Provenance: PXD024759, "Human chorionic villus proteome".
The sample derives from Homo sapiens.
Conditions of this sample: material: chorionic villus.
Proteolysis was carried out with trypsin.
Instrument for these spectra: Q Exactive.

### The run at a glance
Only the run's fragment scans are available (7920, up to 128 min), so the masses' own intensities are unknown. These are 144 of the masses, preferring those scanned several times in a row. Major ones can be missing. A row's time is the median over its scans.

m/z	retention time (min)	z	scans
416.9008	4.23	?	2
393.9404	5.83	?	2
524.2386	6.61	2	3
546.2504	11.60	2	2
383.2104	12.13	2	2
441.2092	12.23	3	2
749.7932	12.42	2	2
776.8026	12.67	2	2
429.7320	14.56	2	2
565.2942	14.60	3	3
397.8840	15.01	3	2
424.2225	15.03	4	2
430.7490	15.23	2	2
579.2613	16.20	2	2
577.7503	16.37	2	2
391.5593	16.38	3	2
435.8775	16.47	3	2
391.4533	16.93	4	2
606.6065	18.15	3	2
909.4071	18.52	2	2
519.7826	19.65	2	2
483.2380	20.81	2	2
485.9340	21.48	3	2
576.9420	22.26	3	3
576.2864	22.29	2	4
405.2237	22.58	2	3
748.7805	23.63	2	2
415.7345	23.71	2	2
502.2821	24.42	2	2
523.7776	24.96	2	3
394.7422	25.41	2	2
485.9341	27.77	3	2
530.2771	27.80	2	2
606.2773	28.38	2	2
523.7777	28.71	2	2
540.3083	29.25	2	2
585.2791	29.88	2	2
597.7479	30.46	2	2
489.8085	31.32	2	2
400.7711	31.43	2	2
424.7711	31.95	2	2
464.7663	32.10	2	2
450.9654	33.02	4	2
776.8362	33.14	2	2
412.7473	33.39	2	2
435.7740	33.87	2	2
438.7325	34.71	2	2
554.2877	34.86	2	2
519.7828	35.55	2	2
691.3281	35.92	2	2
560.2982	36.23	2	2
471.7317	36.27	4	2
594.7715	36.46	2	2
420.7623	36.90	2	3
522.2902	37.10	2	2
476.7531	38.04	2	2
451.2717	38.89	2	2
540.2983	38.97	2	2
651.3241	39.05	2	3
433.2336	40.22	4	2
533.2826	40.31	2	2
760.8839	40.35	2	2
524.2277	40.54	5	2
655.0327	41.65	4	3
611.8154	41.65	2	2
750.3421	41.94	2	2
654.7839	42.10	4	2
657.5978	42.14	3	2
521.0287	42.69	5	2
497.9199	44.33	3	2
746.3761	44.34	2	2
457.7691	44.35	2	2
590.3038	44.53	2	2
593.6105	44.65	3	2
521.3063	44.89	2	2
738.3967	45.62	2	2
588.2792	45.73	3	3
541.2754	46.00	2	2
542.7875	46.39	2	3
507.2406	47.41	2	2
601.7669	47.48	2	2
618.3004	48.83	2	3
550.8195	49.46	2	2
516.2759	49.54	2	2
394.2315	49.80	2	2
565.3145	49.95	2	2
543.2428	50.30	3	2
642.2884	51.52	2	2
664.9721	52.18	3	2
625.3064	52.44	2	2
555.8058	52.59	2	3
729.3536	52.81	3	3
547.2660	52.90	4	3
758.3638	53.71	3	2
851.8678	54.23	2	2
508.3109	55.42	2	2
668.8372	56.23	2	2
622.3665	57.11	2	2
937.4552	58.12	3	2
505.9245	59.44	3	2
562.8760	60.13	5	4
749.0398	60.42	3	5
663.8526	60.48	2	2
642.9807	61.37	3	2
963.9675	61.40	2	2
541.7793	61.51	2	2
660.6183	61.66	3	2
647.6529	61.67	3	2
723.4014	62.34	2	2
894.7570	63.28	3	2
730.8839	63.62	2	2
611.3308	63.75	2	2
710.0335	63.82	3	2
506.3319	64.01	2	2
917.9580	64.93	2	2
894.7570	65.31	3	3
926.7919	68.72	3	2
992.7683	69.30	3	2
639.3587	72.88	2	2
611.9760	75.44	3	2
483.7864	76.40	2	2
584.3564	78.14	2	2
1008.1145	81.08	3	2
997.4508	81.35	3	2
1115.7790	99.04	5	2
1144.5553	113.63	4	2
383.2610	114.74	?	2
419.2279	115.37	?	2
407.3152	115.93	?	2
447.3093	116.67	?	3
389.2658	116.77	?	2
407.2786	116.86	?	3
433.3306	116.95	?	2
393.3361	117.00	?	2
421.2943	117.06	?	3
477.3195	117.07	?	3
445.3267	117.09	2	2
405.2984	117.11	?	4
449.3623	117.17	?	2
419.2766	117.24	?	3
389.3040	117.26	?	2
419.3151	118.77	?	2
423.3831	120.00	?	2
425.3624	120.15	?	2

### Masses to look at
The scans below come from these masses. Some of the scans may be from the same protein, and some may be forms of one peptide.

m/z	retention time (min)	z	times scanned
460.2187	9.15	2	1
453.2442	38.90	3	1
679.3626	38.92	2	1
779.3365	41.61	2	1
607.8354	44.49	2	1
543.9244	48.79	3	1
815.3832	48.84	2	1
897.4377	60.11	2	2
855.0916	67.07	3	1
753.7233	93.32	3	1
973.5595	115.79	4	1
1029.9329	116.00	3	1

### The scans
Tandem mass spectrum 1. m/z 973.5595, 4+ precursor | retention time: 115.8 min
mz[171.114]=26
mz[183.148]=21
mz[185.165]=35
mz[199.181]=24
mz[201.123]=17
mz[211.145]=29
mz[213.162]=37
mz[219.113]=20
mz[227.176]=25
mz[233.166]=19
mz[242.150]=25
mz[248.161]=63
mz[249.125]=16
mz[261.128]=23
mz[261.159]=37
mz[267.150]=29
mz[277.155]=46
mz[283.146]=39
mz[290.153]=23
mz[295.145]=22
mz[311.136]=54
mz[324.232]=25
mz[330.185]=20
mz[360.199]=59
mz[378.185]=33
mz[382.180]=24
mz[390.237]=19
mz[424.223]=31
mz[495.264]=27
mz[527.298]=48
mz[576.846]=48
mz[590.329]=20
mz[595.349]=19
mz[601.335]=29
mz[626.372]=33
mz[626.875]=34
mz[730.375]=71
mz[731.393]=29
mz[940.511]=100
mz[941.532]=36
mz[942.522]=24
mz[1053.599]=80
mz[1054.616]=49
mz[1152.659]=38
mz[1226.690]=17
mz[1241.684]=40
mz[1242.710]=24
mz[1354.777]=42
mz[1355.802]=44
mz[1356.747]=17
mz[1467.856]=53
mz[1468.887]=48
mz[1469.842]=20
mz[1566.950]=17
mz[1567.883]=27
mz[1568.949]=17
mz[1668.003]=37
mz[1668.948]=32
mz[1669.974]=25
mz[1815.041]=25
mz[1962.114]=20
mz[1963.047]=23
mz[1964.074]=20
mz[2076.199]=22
Fragment annotation: 248.161 y2 +TK, 595.349 y5 +FSI, 1241.684 y10, 1354.777 y11 +I, 1467.856 y12 +I, 1566.950 y13 +V, 1668.003 y14 +T, 1815.041 y15 +F, 1962.114 y16 +F, 1054.616 y27^3+, 213.162 b2 +VL, 360.199 b3 +M(+15.99), 601.335 b5 +LQ, 730.375 b6 +E, 940.511 b8 +PL, 1053.599 b9 +L, 1152.659 b10 +V, 185.165 a2, 242.150 int. VAA, 390.237 int. YIL, 424.223 int. FYI
Possible sequences:
- VLM(+15.99)LQEPLLVVAAFYILFFTVIIYVRLDFSITK, 0.99

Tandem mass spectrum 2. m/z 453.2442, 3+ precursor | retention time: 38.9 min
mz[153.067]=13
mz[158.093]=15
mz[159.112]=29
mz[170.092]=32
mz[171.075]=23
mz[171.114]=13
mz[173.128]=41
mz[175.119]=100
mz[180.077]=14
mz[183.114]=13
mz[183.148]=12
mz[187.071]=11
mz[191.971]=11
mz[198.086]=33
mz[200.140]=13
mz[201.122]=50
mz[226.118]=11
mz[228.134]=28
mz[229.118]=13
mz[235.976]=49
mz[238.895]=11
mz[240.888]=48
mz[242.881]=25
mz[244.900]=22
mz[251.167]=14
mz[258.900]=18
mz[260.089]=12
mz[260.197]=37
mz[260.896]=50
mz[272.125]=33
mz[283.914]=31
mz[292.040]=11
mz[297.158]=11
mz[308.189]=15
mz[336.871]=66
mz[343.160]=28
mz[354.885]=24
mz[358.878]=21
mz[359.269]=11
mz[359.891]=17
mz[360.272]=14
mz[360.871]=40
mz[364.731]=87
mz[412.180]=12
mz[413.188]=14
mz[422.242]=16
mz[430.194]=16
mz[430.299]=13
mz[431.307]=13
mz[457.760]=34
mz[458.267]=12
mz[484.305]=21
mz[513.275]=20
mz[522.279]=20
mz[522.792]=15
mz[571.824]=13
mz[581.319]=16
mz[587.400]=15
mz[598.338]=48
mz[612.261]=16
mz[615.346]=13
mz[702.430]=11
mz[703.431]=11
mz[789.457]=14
Fragment annotation: 175.119 y1 +R, 251.167 y4^2+ +GLR, 308.189 y5^2+ +N, 364.731 y6^2+ +I, 422.242 y7^2+ +D, 457.760 y8^2+ +A, 522.279 y9^2+ +E, 571.824 y10^2+ +V, 158.093 y1-NH3, 484.305 y4-NH3, 598.338 y5-NH3, 513.275 y9-H2O^2+, 198.086 b2-H2O, 297.158 b3-H2O, 612.261 b6-H2O, 343.160 int. DIN
Possible sequences:
- QSVEADINGLRR, 0.99

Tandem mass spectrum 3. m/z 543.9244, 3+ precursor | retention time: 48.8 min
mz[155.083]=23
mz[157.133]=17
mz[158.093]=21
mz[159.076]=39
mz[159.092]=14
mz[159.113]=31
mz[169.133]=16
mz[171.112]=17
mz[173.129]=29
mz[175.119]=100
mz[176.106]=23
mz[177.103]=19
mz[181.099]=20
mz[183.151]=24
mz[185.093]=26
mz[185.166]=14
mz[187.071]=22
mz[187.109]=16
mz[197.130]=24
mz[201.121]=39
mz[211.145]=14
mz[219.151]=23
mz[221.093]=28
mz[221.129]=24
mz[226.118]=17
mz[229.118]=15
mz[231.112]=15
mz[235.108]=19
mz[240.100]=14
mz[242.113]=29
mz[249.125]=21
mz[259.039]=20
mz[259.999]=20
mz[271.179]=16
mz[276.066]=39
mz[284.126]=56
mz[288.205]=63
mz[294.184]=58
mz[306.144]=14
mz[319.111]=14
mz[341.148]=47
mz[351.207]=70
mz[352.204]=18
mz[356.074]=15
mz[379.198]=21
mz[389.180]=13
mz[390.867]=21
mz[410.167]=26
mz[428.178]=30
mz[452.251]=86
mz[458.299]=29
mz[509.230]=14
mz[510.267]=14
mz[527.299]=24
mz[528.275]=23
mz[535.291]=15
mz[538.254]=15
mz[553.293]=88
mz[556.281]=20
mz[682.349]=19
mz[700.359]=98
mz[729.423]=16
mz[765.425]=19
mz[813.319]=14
Fragment annotation: 294.184 y2 +FK, 351.207 y3 +G, 176.106 y3^2+, 452.251 y4 +T, 553.293 y5 +T, 700.359 y6 +F, 276.066 b2 +DC(+57.02), 535.291 y5-H2O, 682.349 y6-H2O, 556.281 y11-H2O^2+, 813.319 b8-H2O, 538.254 precursor-NH3^3+, 284.126 int. PGE, 306.144 int. TGF, 341.148 int. PGEG, 428.178 int. PGEGS
Possible sequences:
- DC(+57.02)KPGEGSVFTTGFK, 0.90

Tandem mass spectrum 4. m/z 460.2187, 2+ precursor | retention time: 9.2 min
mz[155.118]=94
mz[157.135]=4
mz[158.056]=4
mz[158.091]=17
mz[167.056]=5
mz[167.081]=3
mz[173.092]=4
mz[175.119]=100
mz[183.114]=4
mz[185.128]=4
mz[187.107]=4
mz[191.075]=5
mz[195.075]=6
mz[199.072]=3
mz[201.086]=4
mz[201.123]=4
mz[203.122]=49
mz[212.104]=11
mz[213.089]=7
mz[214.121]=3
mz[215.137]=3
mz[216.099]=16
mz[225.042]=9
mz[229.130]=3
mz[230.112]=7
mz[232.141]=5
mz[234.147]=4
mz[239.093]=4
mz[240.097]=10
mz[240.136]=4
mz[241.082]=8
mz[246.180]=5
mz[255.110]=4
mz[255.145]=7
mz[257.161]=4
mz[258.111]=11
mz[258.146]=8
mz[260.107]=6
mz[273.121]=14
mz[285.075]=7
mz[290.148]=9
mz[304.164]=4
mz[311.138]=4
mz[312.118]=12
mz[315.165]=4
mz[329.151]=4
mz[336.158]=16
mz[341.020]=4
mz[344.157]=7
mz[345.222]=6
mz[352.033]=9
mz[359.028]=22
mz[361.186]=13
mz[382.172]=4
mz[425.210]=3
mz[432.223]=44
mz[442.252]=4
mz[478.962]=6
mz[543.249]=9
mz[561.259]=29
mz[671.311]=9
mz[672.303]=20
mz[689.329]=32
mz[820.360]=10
Fragment annotation: 175.119 y1 +R, 290.148 y2 +D, 361.186 y3 +A, 432.223 y4 +A, 561.259 y5 +E, 689.329 y6 +Q, 820.360 y7 +M, 158.091 y1-NH3, 273.121 y2-NH3, 344.157 y3-NH3, 543.249 y5-H2O, 671.311 y6-H2O, 672.303 y6-NH3, 336.158 y6-H2O^2+, 203.122 a2, 173.092 int. EA-CO, 201.086 int. EA, 240.097 int. QE-H2O, 258.111 int. QE, 260.107 int. MQ, 311.138 int. QEA-H2O, 329.151 int. QEA
Possible sequences:
- VMQEAADR, 0.99

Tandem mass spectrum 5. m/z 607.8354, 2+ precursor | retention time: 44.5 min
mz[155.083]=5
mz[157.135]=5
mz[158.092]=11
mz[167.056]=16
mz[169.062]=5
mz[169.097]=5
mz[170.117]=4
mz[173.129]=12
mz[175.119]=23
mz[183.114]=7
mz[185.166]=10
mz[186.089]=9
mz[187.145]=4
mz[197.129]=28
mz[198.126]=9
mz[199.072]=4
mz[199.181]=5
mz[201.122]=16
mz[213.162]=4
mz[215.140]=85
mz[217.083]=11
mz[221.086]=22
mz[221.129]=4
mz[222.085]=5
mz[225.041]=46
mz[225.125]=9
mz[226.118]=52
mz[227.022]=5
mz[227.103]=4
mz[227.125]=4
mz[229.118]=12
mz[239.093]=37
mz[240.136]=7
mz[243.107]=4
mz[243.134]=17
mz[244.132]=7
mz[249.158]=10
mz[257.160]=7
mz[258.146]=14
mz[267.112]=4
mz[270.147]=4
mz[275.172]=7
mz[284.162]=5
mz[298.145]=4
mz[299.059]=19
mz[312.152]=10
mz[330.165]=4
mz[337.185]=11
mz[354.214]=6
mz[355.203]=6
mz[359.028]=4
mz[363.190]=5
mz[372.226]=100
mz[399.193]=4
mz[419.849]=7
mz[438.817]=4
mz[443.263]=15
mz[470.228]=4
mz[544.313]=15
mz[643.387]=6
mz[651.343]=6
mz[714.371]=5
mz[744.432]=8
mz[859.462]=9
Fragment annotation: 275.172 y2 +QK, 372.226 y3 +P, 443.263 y4 +A, 544.313 y5 +T, 643.387 y6 +V, 744.432 y7 +T, 859.462 y8 +D, 243.134 b2 +EL, 257.160 y2-H2O, 258.146 y2-NH3, 354.214 y3-H2O, 355.203 y3-NH3, 225.125 b2-H2O, 215.140 a2, 270.147 int. TAP, 330.165 int. LDT
Possible sequences:
- ELLDTVTAPQK, 0.99

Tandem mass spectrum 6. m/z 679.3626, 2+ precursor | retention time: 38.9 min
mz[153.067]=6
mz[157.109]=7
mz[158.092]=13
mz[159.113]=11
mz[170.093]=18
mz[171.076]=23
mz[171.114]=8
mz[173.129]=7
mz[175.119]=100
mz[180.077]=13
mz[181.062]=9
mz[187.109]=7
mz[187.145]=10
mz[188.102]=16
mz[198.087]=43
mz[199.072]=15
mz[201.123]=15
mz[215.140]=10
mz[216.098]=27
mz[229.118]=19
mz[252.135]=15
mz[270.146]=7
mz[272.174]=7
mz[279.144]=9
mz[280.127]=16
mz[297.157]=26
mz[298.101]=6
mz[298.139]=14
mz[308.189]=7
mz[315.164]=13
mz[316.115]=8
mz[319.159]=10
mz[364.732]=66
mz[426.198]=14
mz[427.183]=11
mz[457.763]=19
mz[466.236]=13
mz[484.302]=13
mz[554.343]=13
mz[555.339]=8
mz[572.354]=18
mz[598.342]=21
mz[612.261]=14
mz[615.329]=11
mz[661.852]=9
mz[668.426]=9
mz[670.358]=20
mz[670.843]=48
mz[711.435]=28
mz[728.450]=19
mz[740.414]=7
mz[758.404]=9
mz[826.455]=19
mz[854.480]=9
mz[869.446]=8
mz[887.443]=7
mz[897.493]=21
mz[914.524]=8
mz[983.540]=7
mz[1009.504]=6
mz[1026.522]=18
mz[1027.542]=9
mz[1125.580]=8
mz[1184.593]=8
Same neutral mass as scan 2, at another charge and at about the same time. Recurring here: that scan's y1, y6^2+ and y8^2+.
Fragment annotation: 175.119 y1 +R, 728.450 y6, 364.732 y6^2+, 914.524 y8 +AD, 457.763 y8^2+, 615.329 y11^2+ +SVE, 216.098 b2 +QS, 315.164 b3 +V, 157.109 y1-H2O, 158.092 y1-NH3, 484.302 y4-NH3, 598.342 y5-NH3, 711.435 y6-NH3, 826.455 y7-NH3, 897.493 y8-NH3, 1026.522 y9-NH3, 1125.580 y10-NH3, 198.087 b2-H2O, 199.072 b2-NH3, 297.157 b3-H2O, 298.139 b3-NH3, 426.198 b4-H2O, 427.183 b4-NH3, 612.261 b6-H2O, 1009.504 b10-H2O, 188.102 a2, 670.358 precursor-H2O^2+, 670.843 precursor-NH3^2+, 159.113 int. SV-CO, 171.114 int. GL, 187.109 int. SV, 201.123 int. VE-CO, 229.118 int. VE, 316.115 int. EAD
Possible sequences:
- QSVEADINGLRR, 0.99

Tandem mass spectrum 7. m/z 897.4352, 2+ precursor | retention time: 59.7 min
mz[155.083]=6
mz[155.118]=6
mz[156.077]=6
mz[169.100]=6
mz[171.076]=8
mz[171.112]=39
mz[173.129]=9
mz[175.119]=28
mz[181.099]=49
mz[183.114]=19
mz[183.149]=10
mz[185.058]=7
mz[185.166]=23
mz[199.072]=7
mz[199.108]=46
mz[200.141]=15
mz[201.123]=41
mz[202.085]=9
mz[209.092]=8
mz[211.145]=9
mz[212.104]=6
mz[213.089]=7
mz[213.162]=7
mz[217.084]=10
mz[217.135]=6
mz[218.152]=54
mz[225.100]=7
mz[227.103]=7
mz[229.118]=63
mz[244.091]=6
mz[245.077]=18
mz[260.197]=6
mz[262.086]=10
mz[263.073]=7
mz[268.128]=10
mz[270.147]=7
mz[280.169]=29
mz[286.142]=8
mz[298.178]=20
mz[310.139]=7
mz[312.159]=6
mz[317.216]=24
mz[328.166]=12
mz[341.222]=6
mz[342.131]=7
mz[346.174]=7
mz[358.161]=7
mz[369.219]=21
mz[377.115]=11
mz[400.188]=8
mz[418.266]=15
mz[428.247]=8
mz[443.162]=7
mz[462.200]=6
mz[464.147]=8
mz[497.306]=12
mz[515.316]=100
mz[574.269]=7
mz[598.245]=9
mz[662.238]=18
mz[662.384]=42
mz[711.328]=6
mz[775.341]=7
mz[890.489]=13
Fragment annotation: 218.152 y2 +AK, 317.216 y3 +V, 418.266 y4 +T, 515.316 y5 +P, 662.384 y6 +F, 890.489 y8 +DI, 229.118 b2 +ID, 358.161 b3 +E, 200.141 y2-H2O, 497.306 y5-H2O, 201.123 a2, 328.166 int. FPT-H2O, 342.131 int. DEP, 346.174 int. FPT, 377.115 int. NM(+15.99)D
Possible sequences:
- IDEPTSNM(+15.99)DIFPTVAK, 0.99

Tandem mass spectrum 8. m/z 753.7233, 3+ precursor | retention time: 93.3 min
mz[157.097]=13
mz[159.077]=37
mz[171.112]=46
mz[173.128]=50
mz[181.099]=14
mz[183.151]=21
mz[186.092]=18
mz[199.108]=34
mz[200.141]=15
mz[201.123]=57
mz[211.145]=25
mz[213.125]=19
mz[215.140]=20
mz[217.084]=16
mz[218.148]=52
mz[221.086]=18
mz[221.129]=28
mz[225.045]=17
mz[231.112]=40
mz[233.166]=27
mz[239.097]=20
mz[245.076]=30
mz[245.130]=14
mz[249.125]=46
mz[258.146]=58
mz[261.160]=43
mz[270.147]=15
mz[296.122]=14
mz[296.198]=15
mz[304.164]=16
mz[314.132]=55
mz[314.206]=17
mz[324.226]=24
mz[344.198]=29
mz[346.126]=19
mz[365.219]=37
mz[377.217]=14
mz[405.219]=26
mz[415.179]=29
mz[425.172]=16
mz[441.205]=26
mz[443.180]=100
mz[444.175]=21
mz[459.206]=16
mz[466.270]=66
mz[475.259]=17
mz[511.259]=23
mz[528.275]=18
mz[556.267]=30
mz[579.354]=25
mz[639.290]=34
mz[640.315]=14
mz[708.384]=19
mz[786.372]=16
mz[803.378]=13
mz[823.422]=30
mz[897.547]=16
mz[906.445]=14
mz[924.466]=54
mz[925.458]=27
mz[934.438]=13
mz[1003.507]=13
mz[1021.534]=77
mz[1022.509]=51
Fragment annotation: 218.148 y2 +AK, 365.219 y3 +F, 466.270 y4 +T, 579.354 y5 +I, 708.384 y6 +E, 823.422 y7 +D, 1021.534 y9 +PT, 511.259 y9^2+, 159.077 b2 +TG, 258.146 b3 +V, 405.219 b4 +F, 924.466 b9, 200.141 y2-H2O, 201.123 y2-NH3, 906.445 y8-H2O, 1003.507 y9-H2O, 377.217 a4, 304.164 int. GVF, 346.126 int. TDE, 443.180 int. PTDE, 459.206 int. TDEI
Possible sequences:
- TGVFLFTASSGGLPTDEITFAK, 0.99

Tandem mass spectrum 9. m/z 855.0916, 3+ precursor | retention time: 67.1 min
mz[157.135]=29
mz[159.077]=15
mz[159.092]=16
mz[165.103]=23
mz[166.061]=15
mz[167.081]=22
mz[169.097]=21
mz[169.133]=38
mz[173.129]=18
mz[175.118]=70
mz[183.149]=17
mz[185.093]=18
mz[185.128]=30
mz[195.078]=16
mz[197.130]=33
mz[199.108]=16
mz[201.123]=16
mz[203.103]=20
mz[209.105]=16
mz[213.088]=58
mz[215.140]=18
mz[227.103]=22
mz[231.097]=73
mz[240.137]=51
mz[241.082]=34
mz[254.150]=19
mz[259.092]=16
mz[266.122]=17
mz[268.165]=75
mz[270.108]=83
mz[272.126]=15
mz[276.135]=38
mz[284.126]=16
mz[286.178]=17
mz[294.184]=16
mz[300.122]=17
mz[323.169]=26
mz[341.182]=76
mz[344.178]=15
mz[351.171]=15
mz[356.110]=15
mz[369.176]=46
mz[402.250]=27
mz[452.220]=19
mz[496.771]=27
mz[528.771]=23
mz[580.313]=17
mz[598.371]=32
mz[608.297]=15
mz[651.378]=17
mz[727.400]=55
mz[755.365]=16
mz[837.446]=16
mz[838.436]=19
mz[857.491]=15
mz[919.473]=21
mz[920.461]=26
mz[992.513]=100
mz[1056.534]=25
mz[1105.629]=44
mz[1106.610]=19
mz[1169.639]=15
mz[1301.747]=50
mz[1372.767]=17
Fragment annotation: 175.118 y1 +R, 402.250 y4 +GGL, 919.473 y8, 1056.534 y9 +H, 528.771 y9^2+, 1169.639 y10 +I, 240.137 b2 +(-17.03)-QK, 169.097 b3^2+ +P, 452.220 b4 +D, 608.297 b6 +GV, 755.365 b7 +F, 598.371 y6-CH4SO, 323.169 y6-NH3^2+, 496.771 y9-CH4SO^2+, 1301.747 y12-CH4SO, 580.313 a6
Possible sequences:
- (-17.03)-QKPDGVFQEDAPVIHQEM(+15.99)IGGLR, 0.90

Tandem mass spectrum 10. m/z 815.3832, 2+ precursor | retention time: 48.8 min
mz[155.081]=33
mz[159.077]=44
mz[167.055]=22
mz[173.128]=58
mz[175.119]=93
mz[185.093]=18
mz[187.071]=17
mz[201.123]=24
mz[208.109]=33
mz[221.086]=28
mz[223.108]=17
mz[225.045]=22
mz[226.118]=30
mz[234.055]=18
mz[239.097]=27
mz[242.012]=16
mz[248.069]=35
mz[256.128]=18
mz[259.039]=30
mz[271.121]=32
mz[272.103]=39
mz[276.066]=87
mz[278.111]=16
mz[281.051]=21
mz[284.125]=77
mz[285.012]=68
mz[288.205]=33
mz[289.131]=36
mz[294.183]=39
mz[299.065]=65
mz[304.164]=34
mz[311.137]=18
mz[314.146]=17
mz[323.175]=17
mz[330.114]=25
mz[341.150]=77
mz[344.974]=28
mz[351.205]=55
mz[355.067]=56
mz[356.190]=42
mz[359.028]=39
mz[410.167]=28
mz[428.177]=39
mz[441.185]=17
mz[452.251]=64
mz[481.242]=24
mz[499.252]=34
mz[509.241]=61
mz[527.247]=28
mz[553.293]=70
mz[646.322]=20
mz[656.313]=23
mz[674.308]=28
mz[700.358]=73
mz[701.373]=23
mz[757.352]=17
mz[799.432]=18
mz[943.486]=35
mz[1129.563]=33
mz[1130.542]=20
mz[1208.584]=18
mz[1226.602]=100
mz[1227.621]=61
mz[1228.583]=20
Same neutral mass as scan 3, at another charge and at about the same time. The peaks in common include scan 3's b2, y2, y3, y4, y5 and y6.
Fragment annotation: 294.183 y2 +FK, 351.205 y3 +G, 452.251 y4 +T, 553.293 y5 +T, 700.358 y6 +F, 799.432 y7 +V, 943.486 y9 +GS, 1129.563 y11 +GE, 1226.602 y12 +P, 276.066 b2 +DC(+57.02), 1208.584 y12-H2O, 248.069 a2, 284.125 int. PGE, 428.177 int. PGEGS, 527.247 int. PGEGSV
Possible sequences:
- DC(+57.02)KPGEGSVFTTGFK, 0.99

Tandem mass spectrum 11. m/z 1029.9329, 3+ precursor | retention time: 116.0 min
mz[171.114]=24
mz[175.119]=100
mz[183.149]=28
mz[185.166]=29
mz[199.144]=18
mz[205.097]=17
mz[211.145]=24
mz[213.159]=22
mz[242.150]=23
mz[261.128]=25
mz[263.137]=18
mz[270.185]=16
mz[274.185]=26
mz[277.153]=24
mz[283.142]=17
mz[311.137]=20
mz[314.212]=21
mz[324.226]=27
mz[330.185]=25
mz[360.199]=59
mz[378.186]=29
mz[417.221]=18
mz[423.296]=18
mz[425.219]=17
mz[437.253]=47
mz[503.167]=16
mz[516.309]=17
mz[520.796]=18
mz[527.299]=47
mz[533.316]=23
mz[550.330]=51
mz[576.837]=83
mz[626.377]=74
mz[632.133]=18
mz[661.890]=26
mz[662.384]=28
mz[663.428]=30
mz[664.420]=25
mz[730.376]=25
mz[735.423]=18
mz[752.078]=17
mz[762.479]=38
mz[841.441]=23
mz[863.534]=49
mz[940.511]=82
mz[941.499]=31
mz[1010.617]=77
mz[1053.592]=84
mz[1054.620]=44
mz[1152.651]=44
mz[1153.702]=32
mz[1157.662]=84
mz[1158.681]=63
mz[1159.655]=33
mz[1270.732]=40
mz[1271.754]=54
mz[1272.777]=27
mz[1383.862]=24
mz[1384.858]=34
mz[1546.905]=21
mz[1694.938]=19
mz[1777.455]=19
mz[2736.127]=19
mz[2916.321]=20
Fragment annotation: 175.119 y1 +R, 274.185 y2 +V, 437.253 y3 +Y, 550.330 y4 +I, 663.428 y5 +I, 762.479 y6 +V, 863.534 y7 +T, 1010.617 y8 +F, 1157.662 y9 +F, 1270.732 y10 +L, 1383.862 y11 +I, 1546.905 y12 +Y, 213.159 b2 +VL, 360.199 b3 +M(+15.99), 730.376 b6 +LQE, 940.511 b8 +PL, 1053.592 b9 +L, 1152.651 b10 +V, 533.316 y4-NH3, 185.166 a2, 199.144 int. VV, 242.150 int. LQ, 263.137 int. YV, 277.153 int. YI, 283.142 int. FY-CO, 311.137 int. FY, 324.226 int. PLL, 423.296 int. PLLV, 1384.858 y11 M+1
Possible sequences:
- VLM(+15.99)LQEPLLVVAAFYILFFTVIIYVR isolated at M+1, 0.99

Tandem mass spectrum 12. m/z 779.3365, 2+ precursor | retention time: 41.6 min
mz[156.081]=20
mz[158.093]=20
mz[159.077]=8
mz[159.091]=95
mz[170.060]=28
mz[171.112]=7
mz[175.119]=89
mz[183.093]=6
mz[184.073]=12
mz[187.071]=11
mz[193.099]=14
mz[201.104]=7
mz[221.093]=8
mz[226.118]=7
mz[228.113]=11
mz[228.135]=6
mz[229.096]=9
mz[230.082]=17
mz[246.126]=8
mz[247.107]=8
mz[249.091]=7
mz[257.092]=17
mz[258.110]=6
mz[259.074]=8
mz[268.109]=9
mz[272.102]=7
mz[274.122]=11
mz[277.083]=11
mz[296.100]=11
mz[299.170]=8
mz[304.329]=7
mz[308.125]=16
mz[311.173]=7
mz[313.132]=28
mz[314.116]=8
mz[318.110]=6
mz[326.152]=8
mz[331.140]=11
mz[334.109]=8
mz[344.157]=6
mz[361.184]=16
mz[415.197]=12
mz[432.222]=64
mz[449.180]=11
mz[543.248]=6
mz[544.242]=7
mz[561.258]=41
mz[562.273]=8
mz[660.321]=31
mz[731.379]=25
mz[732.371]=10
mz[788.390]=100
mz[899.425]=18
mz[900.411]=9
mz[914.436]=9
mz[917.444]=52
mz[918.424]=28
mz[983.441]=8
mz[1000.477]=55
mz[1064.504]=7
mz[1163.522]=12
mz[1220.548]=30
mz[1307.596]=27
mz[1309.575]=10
Fragment annotation: 175.119 y1 +R, 361.184 y3 +GE, 432.222 y4 +A, 561.258 y5 +E, 660.321 y6 +V, 731.379 y7 +A, 788.390 y8 +G, 917.444 y9 +E, 274.122 b2 +WS, 331.140 b3 +G, 158.093 y1-NH3, 344.157 y3-NH3, 415.197 y4-NH3, 543.248 y5-H2O, 544.242 y5-NH3, 899.425 y9-H2O, 900.411 y9-NH3, 1000.477 y10-CH4SO, 1307.596 y13-CH4SO, 313.132 b3-H2O, 246.126 a2, 159.077 int. EG-CO, 171.112 int. AV, 187.071 int. EG, 193.099 int. GY-CO, 221.093 int. GY, 228.135 int. GAV, 249.091 int. M(+15.99)E-CO, 258.110 int. EGA, 259.074 int. M(+15.99)E-H2O, 277.083 int. M(+15.99)E, 308.125 int. SGY, 334.109 int. M(+15.99)EG, 159.091 immonium W
Possible sequences:
- WSGYM(+15.99)EGAVEAGER, 0.99

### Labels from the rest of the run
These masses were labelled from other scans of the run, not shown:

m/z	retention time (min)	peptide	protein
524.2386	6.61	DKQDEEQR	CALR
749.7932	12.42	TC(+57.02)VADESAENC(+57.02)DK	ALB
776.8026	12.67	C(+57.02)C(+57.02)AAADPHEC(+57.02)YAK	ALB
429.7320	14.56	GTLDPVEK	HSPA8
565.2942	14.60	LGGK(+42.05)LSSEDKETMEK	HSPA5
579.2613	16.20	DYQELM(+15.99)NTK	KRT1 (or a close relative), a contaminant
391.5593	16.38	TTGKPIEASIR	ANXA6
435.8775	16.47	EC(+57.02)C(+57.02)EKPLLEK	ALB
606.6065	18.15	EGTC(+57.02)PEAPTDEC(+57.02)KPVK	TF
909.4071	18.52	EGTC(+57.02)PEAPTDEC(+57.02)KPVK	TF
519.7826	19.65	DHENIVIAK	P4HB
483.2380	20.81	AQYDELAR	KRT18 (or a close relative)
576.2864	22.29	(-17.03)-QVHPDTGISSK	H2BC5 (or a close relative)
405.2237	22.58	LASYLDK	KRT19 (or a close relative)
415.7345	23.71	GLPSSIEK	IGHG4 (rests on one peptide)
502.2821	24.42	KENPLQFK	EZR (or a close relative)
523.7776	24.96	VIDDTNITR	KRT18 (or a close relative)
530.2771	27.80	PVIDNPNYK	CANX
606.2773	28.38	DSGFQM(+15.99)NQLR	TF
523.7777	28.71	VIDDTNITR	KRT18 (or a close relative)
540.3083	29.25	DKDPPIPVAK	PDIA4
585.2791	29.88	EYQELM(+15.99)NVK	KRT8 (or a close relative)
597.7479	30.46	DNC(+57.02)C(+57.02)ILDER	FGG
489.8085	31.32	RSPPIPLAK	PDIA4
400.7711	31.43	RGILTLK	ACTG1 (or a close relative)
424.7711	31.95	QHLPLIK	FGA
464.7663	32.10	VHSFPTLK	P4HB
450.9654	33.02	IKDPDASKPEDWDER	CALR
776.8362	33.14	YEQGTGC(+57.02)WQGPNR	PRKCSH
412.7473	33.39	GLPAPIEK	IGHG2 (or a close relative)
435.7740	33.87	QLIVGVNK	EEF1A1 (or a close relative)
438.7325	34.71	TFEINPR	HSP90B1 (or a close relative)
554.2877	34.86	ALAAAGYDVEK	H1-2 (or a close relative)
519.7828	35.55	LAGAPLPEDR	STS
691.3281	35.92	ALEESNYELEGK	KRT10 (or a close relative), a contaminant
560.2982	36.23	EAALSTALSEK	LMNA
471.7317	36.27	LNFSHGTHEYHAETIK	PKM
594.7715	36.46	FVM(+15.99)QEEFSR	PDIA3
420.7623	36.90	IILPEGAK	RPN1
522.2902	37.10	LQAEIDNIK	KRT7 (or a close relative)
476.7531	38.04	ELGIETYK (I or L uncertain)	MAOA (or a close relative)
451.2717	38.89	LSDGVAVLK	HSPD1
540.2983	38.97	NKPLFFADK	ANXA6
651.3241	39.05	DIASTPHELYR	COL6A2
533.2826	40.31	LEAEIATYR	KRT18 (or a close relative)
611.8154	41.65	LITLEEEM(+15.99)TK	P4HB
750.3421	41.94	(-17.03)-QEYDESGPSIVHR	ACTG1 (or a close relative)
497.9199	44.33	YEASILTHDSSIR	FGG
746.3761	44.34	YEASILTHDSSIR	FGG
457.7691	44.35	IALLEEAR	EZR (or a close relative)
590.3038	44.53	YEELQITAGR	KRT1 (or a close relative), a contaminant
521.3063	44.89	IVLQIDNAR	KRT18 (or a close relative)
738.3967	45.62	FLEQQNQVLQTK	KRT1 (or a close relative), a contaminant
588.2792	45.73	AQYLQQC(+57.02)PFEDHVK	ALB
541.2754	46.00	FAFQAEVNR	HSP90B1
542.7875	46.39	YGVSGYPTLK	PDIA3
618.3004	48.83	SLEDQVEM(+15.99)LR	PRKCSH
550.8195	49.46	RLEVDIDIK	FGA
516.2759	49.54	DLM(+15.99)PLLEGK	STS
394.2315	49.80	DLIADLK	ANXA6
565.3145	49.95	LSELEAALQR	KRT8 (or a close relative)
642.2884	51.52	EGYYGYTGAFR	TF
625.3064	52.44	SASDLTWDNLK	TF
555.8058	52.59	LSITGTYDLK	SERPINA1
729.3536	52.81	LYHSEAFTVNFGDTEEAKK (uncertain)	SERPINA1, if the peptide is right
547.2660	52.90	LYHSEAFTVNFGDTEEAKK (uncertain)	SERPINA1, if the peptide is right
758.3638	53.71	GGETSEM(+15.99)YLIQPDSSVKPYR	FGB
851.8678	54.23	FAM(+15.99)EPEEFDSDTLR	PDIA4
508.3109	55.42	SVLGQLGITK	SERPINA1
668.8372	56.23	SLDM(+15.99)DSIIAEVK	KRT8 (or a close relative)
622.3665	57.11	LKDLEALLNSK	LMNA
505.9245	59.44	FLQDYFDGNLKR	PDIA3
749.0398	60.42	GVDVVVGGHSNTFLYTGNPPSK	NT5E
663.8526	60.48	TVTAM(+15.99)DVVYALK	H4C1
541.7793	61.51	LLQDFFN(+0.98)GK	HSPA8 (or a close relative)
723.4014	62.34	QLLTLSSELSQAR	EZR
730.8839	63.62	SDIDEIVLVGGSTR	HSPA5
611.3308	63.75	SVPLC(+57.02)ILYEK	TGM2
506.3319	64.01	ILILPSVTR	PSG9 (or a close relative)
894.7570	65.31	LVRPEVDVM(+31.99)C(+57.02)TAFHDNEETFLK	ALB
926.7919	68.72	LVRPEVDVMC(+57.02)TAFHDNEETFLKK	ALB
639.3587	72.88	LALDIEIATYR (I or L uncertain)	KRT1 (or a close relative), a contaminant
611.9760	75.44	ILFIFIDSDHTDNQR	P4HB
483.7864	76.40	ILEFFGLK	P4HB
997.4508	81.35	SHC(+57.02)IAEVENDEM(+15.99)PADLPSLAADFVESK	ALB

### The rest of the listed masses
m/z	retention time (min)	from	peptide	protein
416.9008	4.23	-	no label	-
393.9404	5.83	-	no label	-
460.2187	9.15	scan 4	VMQEAADR	STS
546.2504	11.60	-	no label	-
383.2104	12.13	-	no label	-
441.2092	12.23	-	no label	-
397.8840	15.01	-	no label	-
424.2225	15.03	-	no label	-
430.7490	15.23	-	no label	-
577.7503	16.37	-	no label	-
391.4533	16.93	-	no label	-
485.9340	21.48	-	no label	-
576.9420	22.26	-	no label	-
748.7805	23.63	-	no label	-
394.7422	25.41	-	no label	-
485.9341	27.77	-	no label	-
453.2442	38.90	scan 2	QSVEADINGLRR	KRT10 (or a close relative), a contaminant
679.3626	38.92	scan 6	QSVEADINGLRR	KRT10 (or a close relative), a contaminant
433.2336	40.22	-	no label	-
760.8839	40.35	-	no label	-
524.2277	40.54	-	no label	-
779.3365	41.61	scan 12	WSGYM(+15.99)EGAVEAGER	MAOA (or a close relative)
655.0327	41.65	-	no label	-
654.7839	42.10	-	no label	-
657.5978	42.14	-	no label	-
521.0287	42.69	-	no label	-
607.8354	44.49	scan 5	ELLDTVTAPQK	SERPINF1
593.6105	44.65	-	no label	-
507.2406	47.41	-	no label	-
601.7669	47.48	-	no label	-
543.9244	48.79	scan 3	DC(+57.02)KPGEGSVFTTGFK	STS
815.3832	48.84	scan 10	DC(+57.02)KPGEGSVFTTGFK	STS
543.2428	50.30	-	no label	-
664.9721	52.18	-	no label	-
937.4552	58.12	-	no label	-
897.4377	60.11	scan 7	IDEPTSNM(+15.99)DIFPTVAK	STS
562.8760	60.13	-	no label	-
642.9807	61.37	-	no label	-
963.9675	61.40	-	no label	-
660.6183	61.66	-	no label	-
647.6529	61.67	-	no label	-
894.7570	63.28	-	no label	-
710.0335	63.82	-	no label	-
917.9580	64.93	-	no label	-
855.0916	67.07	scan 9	(-17.03)-QKPDGVFQEDAPVIHQEM(+15.99)IGGLR	C3
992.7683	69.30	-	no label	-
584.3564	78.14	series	probably an ethoxylated polymer, one of a series 44.026 Da apart in neutral mass	-
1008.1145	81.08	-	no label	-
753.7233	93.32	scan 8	TGVFLFTASSGGLPTDEITFAK	STS
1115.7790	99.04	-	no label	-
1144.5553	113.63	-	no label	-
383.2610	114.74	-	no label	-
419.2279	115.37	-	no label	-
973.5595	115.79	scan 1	VLM(+15.99)LQEPLLVVAAFYILFFTVIIYVRLDFSITK	RPN1
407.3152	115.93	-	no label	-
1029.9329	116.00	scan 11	VLM(+15.99)LQEPLLVVAAFYILFFTVIIYVR isolated at M+1	RPN1
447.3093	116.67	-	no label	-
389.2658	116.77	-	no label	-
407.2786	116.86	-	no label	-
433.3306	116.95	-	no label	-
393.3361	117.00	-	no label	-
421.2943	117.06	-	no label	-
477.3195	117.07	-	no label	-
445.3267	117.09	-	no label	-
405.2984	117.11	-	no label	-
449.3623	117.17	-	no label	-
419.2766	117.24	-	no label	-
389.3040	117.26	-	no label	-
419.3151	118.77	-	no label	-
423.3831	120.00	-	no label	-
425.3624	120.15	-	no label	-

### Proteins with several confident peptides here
- Scans 1 and 11: 2 peptides of Dolichyl-diphosphooligosaccharide--protein glycosyltransferase subunit 1 (RPN1, P04843). These scans cover residues 433-465 of its 607 residues.
- Scans 3, 4, 7, 8 and 10: 4 peptides of Steryl-sulfatase (STS, P08842). These scans cover residues 99-120, 169-183, 394-409 and 529-536 of its 583 residues.